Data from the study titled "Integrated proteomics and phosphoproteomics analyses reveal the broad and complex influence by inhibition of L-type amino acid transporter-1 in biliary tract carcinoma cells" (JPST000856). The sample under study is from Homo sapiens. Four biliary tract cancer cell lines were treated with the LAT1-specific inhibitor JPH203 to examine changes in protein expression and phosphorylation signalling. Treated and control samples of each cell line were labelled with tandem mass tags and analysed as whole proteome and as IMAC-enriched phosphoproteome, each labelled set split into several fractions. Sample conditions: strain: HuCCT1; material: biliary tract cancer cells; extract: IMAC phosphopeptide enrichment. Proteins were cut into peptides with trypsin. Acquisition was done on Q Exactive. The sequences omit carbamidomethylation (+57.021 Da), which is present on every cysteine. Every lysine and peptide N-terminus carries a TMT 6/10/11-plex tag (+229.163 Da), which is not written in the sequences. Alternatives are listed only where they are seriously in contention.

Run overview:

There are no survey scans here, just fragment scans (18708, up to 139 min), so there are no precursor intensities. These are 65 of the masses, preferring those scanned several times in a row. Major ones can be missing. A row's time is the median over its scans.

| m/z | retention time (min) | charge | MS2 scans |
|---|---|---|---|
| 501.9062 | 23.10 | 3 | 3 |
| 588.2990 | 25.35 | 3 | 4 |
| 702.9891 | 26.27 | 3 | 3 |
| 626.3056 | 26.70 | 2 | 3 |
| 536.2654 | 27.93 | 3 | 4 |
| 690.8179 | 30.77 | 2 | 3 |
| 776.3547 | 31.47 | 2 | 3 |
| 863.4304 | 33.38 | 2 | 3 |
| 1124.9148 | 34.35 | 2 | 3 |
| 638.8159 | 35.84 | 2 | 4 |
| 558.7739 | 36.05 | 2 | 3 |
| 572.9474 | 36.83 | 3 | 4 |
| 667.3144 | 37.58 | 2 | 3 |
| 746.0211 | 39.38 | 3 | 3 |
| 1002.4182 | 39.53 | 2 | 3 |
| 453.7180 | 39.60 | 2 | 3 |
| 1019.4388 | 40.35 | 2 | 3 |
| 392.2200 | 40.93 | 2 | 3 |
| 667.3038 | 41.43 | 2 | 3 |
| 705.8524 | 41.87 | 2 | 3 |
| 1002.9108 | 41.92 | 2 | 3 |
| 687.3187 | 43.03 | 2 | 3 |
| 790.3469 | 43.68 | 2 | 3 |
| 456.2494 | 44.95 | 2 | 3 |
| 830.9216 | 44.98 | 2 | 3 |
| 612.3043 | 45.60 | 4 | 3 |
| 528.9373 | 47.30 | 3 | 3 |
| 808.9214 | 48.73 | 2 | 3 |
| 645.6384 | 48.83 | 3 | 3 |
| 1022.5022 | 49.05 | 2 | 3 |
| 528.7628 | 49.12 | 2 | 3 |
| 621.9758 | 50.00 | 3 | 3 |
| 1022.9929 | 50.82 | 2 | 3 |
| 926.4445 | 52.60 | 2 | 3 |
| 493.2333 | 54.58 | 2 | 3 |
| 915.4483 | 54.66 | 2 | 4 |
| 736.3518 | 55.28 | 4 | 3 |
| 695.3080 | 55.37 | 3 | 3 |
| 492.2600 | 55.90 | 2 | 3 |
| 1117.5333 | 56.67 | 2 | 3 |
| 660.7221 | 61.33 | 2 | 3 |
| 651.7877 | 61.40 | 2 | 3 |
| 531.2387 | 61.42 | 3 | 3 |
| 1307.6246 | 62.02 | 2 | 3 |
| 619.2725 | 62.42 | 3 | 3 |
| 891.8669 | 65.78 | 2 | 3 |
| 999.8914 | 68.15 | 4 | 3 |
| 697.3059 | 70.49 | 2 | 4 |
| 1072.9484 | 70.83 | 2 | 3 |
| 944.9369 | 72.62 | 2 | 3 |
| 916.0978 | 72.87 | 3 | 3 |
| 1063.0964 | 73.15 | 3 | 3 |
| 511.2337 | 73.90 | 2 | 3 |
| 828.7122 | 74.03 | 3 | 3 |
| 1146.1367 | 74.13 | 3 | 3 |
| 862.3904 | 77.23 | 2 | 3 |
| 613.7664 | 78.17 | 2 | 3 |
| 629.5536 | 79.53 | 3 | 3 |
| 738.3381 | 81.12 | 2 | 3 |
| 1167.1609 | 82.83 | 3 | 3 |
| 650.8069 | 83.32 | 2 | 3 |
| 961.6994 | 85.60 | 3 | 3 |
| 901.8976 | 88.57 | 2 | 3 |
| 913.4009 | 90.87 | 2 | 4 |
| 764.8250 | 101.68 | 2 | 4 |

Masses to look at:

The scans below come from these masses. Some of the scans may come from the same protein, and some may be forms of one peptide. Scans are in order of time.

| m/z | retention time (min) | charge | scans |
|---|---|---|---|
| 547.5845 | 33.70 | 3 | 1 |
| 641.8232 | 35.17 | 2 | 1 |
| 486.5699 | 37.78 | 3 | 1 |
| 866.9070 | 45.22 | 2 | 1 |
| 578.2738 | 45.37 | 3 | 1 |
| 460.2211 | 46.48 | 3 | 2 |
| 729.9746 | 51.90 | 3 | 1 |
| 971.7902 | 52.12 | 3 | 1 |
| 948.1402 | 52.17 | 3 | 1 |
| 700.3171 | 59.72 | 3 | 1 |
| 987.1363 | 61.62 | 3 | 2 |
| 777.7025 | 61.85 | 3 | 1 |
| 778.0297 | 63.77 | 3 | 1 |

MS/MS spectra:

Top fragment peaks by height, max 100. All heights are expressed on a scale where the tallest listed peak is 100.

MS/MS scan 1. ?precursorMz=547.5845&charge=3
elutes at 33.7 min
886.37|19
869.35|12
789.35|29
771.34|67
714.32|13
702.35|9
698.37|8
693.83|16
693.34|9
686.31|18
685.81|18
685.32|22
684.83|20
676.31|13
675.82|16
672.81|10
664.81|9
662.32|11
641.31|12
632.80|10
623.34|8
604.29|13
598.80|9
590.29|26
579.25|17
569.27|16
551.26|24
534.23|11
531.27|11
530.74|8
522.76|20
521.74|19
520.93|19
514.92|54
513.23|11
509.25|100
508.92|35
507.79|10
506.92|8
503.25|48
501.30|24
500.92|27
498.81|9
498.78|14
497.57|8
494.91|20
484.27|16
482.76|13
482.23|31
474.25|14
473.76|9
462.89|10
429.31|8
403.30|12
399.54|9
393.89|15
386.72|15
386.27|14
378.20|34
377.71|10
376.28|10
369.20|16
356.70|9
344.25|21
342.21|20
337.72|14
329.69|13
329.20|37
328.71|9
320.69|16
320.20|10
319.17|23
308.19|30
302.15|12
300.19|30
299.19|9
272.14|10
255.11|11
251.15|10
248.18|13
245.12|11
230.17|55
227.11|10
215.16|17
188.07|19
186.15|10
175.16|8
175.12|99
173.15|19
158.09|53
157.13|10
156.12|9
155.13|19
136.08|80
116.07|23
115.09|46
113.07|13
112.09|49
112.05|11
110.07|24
Peptide call: RDRDGYS[+79.9663]YGSR (0.99)
Protein: Serine/arginine-rich splicing factor 6 (SRSF6, Q13247)
Annotation:
  175.12 y1
  136.08 immonium Y
  771.34 y7-98
  230.17 intact tag
  514.92 prec-98^3
  158.09 y1-17
  112.09 immonium R-17
  329.20 b3^2
  378.20 b4-17^2
  482.23 y4
  551.26 y5-98
  501.30 b2
  319.17 y3
  684.83 b10-98^2
  521.74 y9-98^2
  886.37 y8-98
  579.25 y10-98^2
  484.27 b2-17
  320.69 b3-17^2
  386.72 b4^2
  386.27 b1
  714.32 y6-98
  641.31 b9-98^2
  302.15 y3-17
  245.12 y2-17
  531.27 b7-98^2
  320.20 b3-18^2
  251.15 b2^2
  377.71 b4-18^2

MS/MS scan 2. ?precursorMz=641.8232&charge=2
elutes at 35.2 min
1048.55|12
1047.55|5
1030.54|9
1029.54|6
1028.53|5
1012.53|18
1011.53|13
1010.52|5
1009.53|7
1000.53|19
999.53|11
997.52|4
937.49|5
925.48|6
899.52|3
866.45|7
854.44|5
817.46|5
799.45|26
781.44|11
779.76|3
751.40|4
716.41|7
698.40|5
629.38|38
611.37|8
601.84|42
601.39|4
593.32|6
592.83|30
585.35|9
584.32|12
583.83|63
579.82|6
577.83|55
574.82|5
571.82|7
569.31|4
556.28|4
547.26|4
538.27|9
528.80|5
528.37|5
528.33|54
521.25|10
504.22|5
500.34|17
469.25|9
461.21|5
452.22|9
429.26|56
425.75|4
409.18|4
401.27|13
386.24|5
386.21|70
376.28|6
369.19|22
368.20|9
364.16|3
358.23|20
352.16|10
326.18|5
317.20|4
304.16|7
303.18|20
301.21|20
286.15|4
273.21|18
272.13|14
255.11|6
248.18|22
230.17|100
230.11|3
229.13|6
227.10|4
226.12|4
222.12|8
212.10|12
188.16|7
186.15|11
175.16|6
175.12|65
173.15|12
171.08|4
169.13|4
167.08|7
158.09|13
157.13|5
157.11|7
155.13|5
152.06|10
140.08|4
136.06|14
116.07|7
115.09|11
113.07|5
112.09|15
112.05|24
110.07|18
Peptide call: AGAVTST[+79.9663]PNR (0.99)
Protein: Protein phosphatase 1H (PPM1H, Q9ULR3)
Annotation:
  230.17 intact tag
  386.21 y3
  175.12 y1
  429.26 b3
  528.33 b4
  629.38 b5
  592.83 prec-98^2
  799.45 b7-98
  369.19 y3-17
  358.23 b2
  301.21 b1
  273.21 a1
  500.34 a4
  112.09 immonium R-17
  272.13 y2-17
  401.27 a3
  158.09 y1-17
  368.20 y3-18
  469.25 y4-98
  611.37 b5-18
  716.41 b6
  157.11 y1-18
  698.40 b6-18
  601.39 a5
  556.28 y5-98

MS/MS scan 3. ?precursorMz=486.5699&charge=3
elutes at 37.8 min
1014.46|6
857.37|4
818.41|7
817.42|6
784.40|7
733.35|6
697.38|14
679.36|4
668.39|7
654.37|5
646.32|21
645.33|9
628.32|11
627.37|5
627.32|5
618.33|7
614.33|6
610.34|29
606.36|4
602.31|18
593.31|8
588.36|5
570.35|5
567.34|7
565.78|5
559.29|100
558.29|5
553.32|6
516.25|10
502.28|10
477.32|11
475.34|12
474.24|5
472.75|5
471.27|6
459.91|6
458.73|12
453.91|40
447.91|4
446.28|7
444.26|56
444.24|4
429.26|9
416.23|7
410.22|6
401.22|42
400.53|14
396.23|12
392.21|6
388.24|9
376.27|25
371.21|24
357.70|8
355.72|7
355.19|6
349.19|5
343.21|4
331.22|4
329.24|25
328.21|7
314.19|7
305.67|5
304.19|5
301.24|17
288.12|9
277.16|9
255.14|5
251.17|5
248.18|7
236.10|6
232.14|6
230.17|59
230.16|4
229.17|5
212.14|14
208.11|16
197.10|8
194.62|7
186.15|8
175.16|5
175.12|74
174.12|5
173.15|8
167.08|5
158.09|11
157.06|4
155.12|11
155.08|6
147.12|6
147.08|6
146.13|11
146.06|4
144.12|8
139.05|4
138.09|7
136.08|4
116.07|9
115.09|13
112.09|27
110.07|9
Peptide call: VDDSSGS[+79.9663]IGRR (0.90) / VDDSS[+79.9663]GSIGRR (0.05)
Protein: Glycine--tRNA ligase (GARS1, P41250)
Annotation for the first candidate:
  559.29 b3
  175.12 y1
  230.17 intact tag
  444.26 b2
  401.22 y8-98^2
  453.91 prec-98^3
  112.09 immonium R-17
  329.24 b1
  371.21 y3-17
  646.32 b4
  301.24 a1
  458.73 y9-98^2
  628.32 b4-18
  158.09 y1-17
  516.25 y10-98^2
  388.24 y3
  357.70 y7-98^2
  593.31 b10-98^2
  194.62 y3^2
  618.33 a4
  733.35 b5
  570.35 y5-98
  251.17 y4^2
  627.37 y6-98
  331.22 y2

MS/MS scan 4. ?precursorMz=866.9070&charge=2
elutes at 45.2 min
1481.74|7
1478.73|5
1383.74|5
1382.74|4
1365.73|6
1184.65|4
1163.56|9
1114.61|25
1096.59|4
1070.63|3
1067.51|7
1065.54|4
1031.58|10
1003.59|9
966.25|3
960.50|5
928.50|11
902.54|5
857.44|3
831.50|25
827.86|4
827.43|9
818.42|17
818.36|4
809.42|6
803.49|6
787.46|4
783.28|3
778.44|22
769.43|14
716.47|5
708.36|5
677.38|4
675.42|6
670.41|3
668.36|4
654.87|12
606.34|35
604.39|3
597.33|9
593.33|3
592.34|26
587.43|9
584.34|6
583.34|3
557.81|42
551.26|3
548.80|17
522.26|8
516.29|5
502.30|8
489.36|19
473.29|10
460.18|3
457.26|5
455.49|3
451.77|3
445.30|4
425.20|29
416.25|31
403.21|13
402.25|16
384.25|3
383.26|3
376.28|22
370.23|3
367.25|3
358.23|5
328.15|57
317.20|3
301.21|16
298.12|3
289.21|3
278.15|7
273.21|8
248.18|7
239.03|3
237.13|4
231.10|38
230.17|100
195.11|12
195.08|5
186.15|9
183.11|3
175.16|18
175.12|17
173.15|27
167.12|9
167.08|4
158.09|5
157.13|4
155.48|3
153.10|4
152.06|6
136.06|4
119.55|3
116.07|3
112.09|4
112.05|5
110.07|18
Peptide call: SAS[+79.9663]AS[+79.9663]HQADIK (0.75) / S[+79.9663]ASAS[+79.9663]HQADIK (0.10)
Protein: Delta(14)-sterol reductase LBR (LBR, Q14739)
Annotation for the first candidate:
  230.17 intact tag
  376.28 y1
  489.36 y2
  110.07 immonium H
  675.42 y4
  803.49 y5
  457.26 b3-98
  289.21 a1
  317.20 b1
  604.39 y3
  370.23 b2-18

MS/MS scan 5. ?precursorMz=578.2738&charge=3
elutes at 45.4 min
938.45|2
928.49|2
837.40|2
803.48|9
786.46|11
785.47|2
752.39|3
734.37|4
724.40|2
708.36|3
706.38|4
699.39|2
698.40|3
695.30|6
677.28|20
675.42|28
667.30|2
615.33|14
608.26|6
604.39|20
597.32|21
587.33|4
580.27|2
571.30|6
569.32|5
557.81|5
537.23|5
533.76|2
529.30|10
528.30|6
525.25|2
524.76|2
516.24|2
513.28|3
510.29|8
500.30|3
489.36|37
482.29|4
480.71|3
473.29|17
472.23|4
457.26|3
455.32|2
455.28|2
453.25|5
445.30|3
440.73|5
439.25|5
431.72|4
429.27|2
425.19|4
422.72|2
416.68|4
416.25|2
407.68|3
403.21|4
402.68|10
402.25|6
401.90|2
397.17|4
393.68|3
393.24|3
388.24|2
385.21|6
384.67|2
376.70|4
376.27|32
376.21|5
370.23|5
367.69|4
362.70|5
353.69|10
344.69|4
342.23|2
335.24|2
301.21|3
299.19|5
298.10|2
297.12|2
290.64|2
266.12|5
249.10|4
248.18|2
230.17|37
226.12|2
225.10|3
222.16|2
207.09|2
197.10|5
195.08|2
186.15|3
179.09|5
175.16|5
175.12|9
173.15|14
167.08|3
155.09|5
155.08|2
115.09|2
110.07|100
Peptide call: S[+79.9663]ASAS[+79.9663]HQADIK (0.95)
Protein: Delta(14)-sterol reductase LBR (LBR, Q14739)
Annotation:
  110.07 immonium H
  230.17 intact tag
  489.36 y2
  376.27 y1
  675.42 y4
  604.39 y3
  786.46 y5-17
  803.48 y5
  608.26 b4-18
  695.30 b5-98
  528.30 b4-98
  537.23 b3-18
  266.12 int(HQ)
  370.23 b2-98
  397.17 b1
  416.68 b6-98^2
  393.24 y5-18^2
  480.71 b7-98^2
  457.26 b3-98
  785.47 y5-18

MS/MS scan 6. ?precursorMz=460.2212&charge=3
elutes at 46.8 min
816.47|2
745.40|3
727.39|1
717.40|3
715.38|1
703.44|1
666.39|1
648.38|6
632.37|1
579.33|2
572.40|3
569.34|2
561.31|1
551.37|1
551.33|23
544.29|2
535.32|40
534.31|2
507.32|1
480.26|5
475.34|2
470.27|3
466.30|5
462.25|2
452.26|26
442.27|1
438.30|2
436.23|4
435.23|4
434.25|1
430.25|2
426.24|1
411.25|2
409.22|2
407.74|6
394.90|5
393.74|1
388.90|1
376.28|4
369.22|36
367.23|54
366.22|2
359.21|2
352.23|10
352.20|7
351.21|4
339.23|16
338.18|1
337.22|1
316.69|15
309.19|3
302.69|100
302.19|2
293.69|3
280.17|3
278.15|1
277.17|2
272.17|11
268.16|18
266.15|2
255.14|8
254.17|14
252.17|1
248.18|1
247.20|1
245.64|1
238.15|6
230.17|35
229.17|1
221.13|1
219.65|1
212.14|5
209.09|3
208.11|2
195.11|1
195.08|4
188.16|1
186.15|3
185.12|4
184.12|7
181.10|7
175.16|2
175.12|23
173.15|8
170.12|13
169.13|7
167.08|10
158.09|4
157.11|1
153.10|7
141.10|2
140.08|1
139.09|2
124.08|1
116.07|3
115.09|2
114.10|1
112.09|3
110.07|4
Peptide call: HVS[+79.9663]PVT[+79.9663]PPR (0.99)
Protein: Disintegrin and metalloproteinase domain-containing protein 9 (ADAM9, Q13443)
Annotation:
  367.23 b1
  535.32 b3-98
  369.22 y3
  230.17 intact tag
  452.26 y4-98
  175.12 y1
  551.33 y5-98
  268.16 b3-98^2
  339.23 a1
  316.69 b4-98^2
  272.17 y2
  255.14 y2-17
  184.12 b1^2
  352.20 y3-17
  648.38 y6-98
  466.30 b2
  110.07 immonium H
  351.21 y3-18
  158.09 y1-17
  185.12 y3^2
  112.09 immonium R-17
  438.30 a2
  366.22 b5-98^2
  195.11 int(PP)
  632.37 b4-98
  157.11 y1-18

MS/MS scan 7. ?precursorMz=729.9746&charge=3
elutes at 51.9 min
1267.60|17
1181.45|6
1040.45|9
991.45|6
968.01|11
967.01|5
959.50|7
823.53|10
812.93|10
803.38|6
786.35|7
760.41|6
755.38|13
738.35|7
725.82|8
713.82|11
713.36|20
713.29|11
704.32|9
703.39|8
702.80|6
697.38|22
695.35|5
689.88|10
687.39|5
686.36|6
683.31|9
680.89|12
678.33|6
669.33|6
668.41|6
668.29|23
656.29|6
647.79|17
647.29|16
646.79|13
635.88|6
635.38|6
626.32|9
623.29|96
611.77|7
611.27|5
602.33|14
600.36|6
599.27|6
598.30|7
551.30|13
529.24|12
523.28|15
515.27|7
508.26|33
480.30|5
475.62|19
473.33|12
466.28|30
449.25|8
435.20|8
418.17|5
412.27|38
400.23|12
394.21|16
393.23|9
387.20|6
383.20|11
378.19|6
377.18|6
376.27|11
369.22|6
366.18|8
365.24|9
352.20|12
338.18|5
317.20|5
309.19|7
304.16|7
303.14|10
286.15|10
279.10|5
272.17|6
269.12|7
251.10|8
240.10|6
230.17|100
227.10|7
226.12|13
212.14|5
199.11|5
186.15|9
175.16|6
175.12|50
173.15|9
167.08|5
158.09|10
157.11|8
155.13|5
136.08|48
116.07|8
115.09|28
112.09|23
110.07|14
Peptide call: YDDYRDYDS[+79.9663]PERER (0.99)
Protein: RNA-binding protein 5 (RBM5, P52756)
Annotation:
  230.17 intact tag
  623.29 b3
  175.12 y1
  136.08 immonium Y
  508.26 b2
  668.29 b8^2
  112.09 immonium R-17
  755.38 y6-98
  529.24 b6^2
  383.20 int(PER)
  286.15 y2-18
  158.09 y1-17
  1040.45 b6-17
  365.24 a1
  393.23 b1
  435.20 int(DYR)
  157.11 y1-18
  304.16 y2
  786.35 b4
  669.33 y5-17
  702.80 b9-98^2
  686.36 y5
  378.19 y6-98^2

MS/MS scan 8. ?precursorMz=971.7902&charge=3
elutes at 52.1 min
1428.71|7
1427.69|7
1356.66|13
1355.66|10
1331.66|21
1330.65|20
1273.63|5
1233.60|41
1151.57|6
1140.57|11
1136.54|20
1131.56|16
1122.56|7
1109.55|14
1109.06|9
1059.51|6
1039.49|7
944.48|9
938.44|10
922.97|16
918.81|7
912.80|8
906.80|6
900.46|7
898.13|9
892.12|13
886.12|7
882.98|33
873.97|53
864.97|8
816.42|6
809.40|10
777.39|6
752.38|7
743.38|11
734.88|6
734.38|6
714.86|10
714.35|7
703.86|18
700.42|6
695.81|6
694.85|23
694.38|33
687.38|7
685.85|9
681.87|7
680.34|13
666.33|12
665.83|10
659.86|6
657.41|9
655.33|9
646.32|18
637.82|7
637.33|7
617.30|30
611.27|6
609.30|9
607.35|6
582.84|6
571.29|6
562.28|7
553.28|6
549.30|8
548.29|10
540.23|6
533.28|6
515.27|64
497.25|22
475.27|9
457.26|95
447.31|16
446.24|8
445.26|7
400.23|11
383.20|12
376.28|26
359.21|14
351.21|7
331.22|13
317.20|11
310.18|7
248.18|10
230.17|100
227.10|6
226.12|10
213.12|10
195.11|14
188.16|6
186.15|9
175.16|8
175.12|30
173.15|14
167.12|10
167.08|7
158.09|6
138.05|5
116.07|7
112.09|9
Peptide call: ESS[+79.9663]PPREEAPPPPPPTEDSCAK (0.90)
Protein: DNA-binding protein SATB2 (SATB2, Q9UPW6)
Annotation:
  230.17 intact tag
  515.27 b3-98
  1233.60 y9
  694.38 y4
  617.30 y9^2
  376.28 y1
  694.85 b11-98^2
  1331.66 y10 13C
  1330.65 y10
  1136.54 y8
  646.32 b10-98^2
  447.31 y2
  359.21 b1
  680.34 int(PPREEA)
  331.22 a1
  383.20 int(PRE)
  666.33 y10^2 13C
  743.38 b12-98^2
  665.83 y10^2
  938.44 y6
  714.86 y11^2 13C
  809.40 y5
  112.09 immonium R-17
  609.30 int(PPREE)
  446.24 b2
  1428.71 y11 13C
  1039.49 y7
  351.21 int(PPR)
  1427.69 y11
  714.35 y11^2
  562.28 b8-98^2
  607.35 y3
  540.23 int(PPTED)
  611.27 b8^2

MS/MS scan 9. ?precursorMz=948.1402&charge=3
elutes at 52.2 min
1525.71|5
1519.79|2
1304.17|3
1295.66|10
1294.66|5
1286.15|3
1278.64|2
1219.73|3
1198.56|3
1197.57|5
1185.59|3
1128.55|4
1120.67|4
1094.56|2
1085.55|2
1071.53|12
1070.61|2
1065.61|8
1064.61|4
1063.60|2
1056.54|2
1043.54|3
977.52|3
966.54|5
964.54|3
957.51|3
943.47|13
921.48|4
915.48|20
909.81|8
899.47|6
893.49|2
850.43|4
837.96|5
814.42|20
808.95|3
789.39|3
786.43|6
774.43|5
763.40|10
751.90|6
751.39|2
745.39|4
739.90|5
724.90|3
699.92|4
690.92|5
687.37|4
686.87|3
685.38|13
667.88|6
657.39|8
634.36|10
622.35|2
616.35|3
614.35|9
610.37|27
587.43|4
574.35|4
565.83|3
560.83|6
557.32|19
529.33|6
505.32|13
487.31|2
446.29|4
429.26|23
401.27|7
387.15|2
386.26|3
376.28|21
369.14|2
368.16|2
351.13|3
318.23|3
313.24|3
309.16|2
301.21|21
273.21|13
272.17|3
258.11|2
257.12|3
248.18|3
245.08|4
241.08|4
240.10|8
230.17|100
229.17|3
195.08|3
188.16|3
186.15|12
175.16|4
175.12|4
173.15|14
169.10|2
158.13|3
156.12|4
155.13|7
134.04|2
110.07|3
Peptide call: AQQQEEQGS[+79.9663]VNDVKEEEK (0.99)
Protein: Ribosomal biogenesis protein LAS1L (LAS1L, Q9Y4W2)
Annotation:
  230.17 intact tag
  610.37 y6^2
  429.26 b2
  376.28 y1
  301.21 b1
  814.42 b5
  915.48 prec-98^3
  557.32 b3
  943.47 b6
  273.21 a1
  685.38 b4
  505.32 y2
  1071.53 b7
  763.40 y4
  634.36 y3
  657.39 a4
  240.10 int(QE-18)
  401.27 a2
  529.33 a3
  786.43 a5
  667.88 y7^2
  560.83 y5^2
  1525.71 b12-98
  774.43 y9^2
  1197.57 b9-98
  1128.55 b8
  1120.67 y5
  745.39 y4-18
  724.90 y8^2
  1043.54 a7
  616.35 y3-18
  1219.73 y6
  257.12 int(QQ)
  808.95 y10-98^2
  369.14 int(QEE-18)
  258.11 int(QE)
  487.31 y2-18
  1094.56 y15-98^2
  387.15 int(QEE)

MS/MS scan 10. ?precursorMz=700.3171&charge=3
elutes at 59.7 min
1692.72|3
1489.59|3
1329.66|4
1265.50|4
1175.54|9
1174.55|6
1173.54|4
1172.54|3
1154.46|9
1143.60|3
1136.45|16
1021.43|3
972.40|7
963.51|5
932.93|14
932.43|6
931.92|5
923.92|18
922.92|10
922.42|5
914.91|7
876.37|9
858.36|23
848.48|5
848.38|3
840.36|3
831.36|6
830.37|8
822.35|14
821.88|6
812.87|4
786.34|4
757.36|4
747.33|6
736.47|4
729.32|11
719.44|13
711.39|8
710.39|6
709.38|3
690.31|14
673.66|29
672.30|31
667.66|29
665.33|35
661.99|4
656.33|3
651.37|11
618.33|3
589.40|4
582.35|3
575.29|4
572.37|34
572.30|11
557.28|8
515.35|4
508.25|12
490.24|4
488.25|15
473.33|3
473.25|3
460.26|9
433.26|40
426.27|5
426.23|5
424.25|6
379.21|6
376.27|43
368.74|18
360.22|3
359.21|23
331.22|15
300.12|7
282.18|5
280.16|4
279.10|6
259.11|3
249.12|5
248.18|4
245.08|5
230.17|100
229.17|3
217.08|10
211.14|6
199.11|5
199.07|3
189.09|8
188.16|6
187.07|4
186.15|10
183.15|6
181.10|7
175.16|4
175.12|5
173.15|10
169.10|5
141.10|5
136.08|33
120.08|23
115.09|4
Peptide call: EES[+79.9663]DGEYDEFGRK (0.99)
Protein: Zinc finger Ran-binding domain-containing protein 2 (ZRANB2, O95218)
Annotation:
  230.17 intact tag
  376.27 y1
  433.26 y5^2
  665.33 y9^2
  572.37 y3-17
  136.08 immonium Y
  672.30 b4-98
  667.66 prec-98^3
  120.08 immonium F
  359.21 b1
  858.36 b6-98
  368.74 y4^2
  1136.45 b8-98
  488.25 b2
  331.22 a1
  719.44 y4-17
  572.30 y7^2
  729.32 b5-98
  217.08 int(DE-28)
  460.26 a2
  557.28 b3-98
  424.25 y5-18^2
  279.10 int(YD)
  821.88 y12-98^2
  245.08 int(DE)
  848.48 y5-17
  963.51 y6-17
  187.07 int(GE)
  1265.50 b9-98
  515.35 y2-17
  736.47 y4
  490.24 int(EFGR)
  1329.66 y9
  757.36 y11-98^2
  589.40 y3
  656.33 y9-18^2
  1021.43 b7-98
  1143.60 y7
  360.22 y4-17^2

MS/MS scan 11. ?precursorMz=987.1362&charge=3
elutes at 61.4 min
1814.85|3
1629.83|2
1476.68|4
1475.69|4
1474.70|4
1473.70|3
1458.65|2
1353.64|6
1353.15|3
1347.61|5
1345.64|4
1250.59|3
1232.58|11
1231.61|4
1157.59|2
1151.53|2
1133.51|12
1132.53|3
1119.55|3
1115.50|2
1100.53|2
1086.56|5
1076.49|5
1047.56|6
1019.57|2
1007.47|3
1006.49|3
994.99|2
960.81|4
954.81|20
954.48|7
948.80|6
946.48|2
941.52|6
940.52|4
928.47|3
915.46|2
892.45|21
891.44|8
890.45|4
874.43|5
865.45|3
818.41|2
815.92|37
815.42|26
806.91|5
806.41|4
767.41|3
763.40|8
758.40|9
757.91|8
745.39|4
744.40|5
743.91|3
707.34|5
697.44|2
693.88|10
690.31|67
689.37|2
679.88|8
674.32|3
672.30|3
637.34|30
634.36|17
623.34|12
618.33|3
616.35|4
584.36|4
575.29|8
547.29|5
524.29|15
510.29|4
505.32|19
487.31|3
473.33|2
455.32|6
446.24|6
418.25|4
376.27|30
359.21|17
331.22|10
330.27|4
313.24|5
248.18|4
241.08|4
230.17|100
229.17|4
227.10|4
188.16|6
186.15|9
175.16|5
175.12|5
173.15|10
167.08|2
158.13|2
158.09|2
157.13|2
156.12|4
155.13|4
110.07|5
Peptide call: TEDDADREAQLLEM[+15.9949]RLTLT[+79.9663]EER (0.50) / TEDDADREAQLLEM[+15.9949]RLT[+79.9663]LTEER (0.40)
Protein: Kinesin-like protein KIF13B (KIF13B, Q9NQT8)
Annotation for the first candidate:
  230.17 intact tag
  690.31 b4
  954.81 prec-98^3 13C
  331.22 b1
  575.29 b3
  954.48 prec-98^3
  547.29 a3
  1086.56 y18-98^2
  175.12 y1
  1474.70 b11 13C
  672.30 b4-18
  1473.70 b11
  158.09 y1-17
  915.46 y15-98^2

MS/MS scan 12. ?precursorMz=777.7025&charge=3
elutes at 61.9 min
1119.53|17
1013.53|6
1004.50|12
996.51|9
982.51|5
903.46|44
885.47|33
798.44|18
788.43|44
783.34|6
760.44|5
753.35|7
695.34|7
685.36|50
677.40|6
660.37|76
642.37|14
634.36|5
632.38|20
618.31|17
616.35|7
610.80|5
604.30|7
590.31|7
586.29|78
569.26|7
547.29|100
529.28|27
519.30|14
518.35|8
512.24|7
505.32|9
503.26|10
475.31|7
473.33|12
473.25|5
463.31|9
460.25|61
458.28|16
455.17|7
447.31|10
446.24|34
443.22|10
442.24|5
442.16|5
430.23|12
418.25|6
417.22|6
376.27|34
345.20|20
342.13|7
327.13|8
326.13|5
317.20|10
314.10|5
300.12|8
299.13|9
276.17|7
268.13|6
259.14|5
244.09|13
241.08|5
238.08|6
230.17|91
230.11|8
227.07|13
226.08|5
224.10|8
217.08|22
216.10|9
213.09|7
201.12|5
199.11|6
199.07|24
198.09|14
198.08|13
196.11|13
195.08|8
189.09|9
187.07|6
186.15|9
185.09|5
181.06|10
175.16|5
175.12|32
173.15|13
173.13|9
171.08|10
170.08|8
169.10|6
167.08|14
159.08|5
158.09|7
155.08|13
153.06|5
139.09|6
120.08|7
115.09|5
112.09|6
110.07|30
Peptide call: SETIQDTDTQSLVGS[+79.9663]PSTR (0.99)
Protein: Rho guanine nucleotide exchange factor 12 (ARHGEF12, Q9NZN5)
Annotation:
  547.29 b3
  230.17 intact tag
  586.29 y6-98
  660.37 b4
  460.25 y4
  685.36 y7-98
  903.46 b6
  788.43 b5
  446.24 b2
  885.47 y9-98
  175.12 y1
  529.28 b3-18
  199.07 int(DT-18)
  217.08 int(DT)
  632.38 a4
  798.44 y8-98
  1119.53 b8
  167.08 int(PS-18)
  519.30 a3
  642.37 b4-18
  198.09 int(QS-18)
  244.09 int(QD)
  430.23 int(TQSL)
  1004.50 b7
  171.08 int(ST-18)
  317.20 b1
  443.22 y4-17
  189.09 int(ST)
  173.13 int(SL-28)
  216.10 int(QS)
  230.11 int(TQ)
  158.09 y1-17
  276.17 y2
  418.25 a2
  1013.53 y10-98
  783.34 y7
  112.09 immonium R-17
  760.44 a5
  201.12 int(SL)
  185.09 int(PS)
  442.24 y4-18
  259.14 y2-17

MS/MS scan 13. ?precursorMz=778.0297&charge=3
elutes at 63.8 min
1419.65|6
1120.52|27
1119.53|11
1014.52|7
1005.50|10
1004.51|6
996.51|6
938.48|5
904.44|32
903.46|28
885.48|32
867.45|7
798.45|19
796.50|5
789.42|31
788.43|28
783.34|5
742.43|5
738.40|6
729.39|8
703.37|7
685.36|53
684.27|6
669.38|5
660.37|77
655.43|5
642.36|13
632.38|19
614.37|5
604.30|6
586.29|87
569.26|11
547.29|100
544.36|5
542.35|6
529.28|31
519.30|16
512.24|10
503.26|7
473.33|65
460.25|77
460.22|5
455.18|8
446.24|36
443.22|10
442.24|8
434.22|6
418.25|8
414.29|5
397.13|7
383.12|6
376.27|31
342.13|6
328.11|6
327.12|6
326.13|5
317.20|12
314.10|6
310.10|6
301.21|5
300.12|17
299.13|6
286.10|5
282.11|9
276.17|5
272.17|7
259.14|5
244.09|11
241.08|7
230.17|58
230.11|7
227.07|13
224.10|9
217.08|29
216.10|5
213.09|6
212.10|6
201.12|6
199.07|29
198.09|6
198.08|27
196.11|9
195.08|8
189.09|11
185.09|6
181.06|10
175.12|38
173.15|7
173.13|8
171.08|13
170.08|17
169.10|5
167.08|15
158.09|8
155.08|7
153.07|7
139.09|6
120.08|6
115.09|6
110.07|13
Peptide call: SETIQDTDTQSLVGS[+79.9663]PSTR via the M+1 peak (0.99)
Protein: Rho guanine nucleotide exchange factor 12 (ARHGEF12, Q9NZN5)
Annotation:
  547.29 b3
  586.29 y6-98
  460.25 y4
  660.37 b4
  230.17 intact tag
  685.36 y7-98
  175.12 y1
  446.24 b2
  885.48 y9-98
  529.28 b3-18
  199.07 int(DT-18)
  217.08 int(DT)
  788.43 b5
  903.46 b6
  1120.52 b8 13C
  798.45 y8-98
  632.38 a4
  519.30 a3
  167.08 int(PS-18)
  642.36 b4-18
  171.08 int(ST-18)
  317.20 b1
  189.09 int(ST)
  244.09 int(QD)
  1119.53 b8
  443.22 y4-17
  158.09 y1-17
  173.13 int(SL-28)
  442.24 y4-18
  418.25 a2
  230.11 int(TQ)
  198.09 int(QS-18)
  201.12 int(SL)
  1004.51 b7
  212.10 int(TQ-18)
  185.09 int(PS)
  684.27 y6
  216.10 int(QS)
  783.34 y7
  259.14 y2-17
  276.17 y2

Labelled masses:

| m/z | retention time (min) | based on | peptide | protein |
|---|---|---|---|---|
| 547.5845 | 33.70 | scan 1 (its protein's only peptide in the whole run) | RDRDGYS[+79.9663]YGSR | SRSF6 (rests on one peptide) |
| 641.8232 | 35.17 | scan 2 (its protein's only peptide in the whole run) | AGAVTST[+79.9663]PNR | PPM1H (rests on one peptide) |
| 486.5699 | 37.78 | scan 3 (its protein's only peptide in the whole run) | VDDSSGS[+79.9663]IGRR (site uncertain) | GARS1 (rests on one peptide) |
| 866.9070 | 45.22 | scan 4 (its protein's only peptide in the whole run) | SAS[+79.9663]AS[+79.9663]HQADIK (site uncertain) | LBR (rests on one peptide) |
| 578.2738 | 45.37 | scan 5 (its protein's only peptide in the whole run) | S[+79.9663]ASAS[+79.9663]HQADIK | LBR (rests on one peptide) |
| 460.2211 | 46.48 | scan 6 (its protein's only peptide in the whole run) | HVS[+79.9663]PVT[+79.9663]PPR | ADAM9 (rests on one peptide) |
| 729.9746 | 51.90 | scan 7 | YDDYRDYDS[+79.9663]PERER | RBM5 |
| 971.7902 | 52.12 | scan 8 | ESS[+79.9663]PPREEAPPPPPPTEDSCAK | SATB2 |
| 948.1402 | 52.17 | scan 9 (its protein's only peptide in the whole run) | AQQQEEQGS[+79.9663]VNDVKEEEK | LAS1L (rests on one peptide) |
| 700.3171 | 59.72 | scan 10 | EES[+79.9663]DGEYDEFGRK | ZRANB2 |
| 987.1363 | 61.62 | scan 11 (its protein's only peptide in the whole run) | TEDDADREAQLLEM[+15.9949]RLTLT[+79.9663]EER (site uncertain) | KIF13B (rests on one peptide) |
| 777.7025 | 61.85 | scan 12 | SETIQDTDTQSLVGS[+79.9663]PSTR | ARHGEF12 |
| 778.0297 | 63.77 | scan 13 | SETIQDTDTQSLVGS[+79.9663]PSTR via the M+1 peak | ARHGEF12 |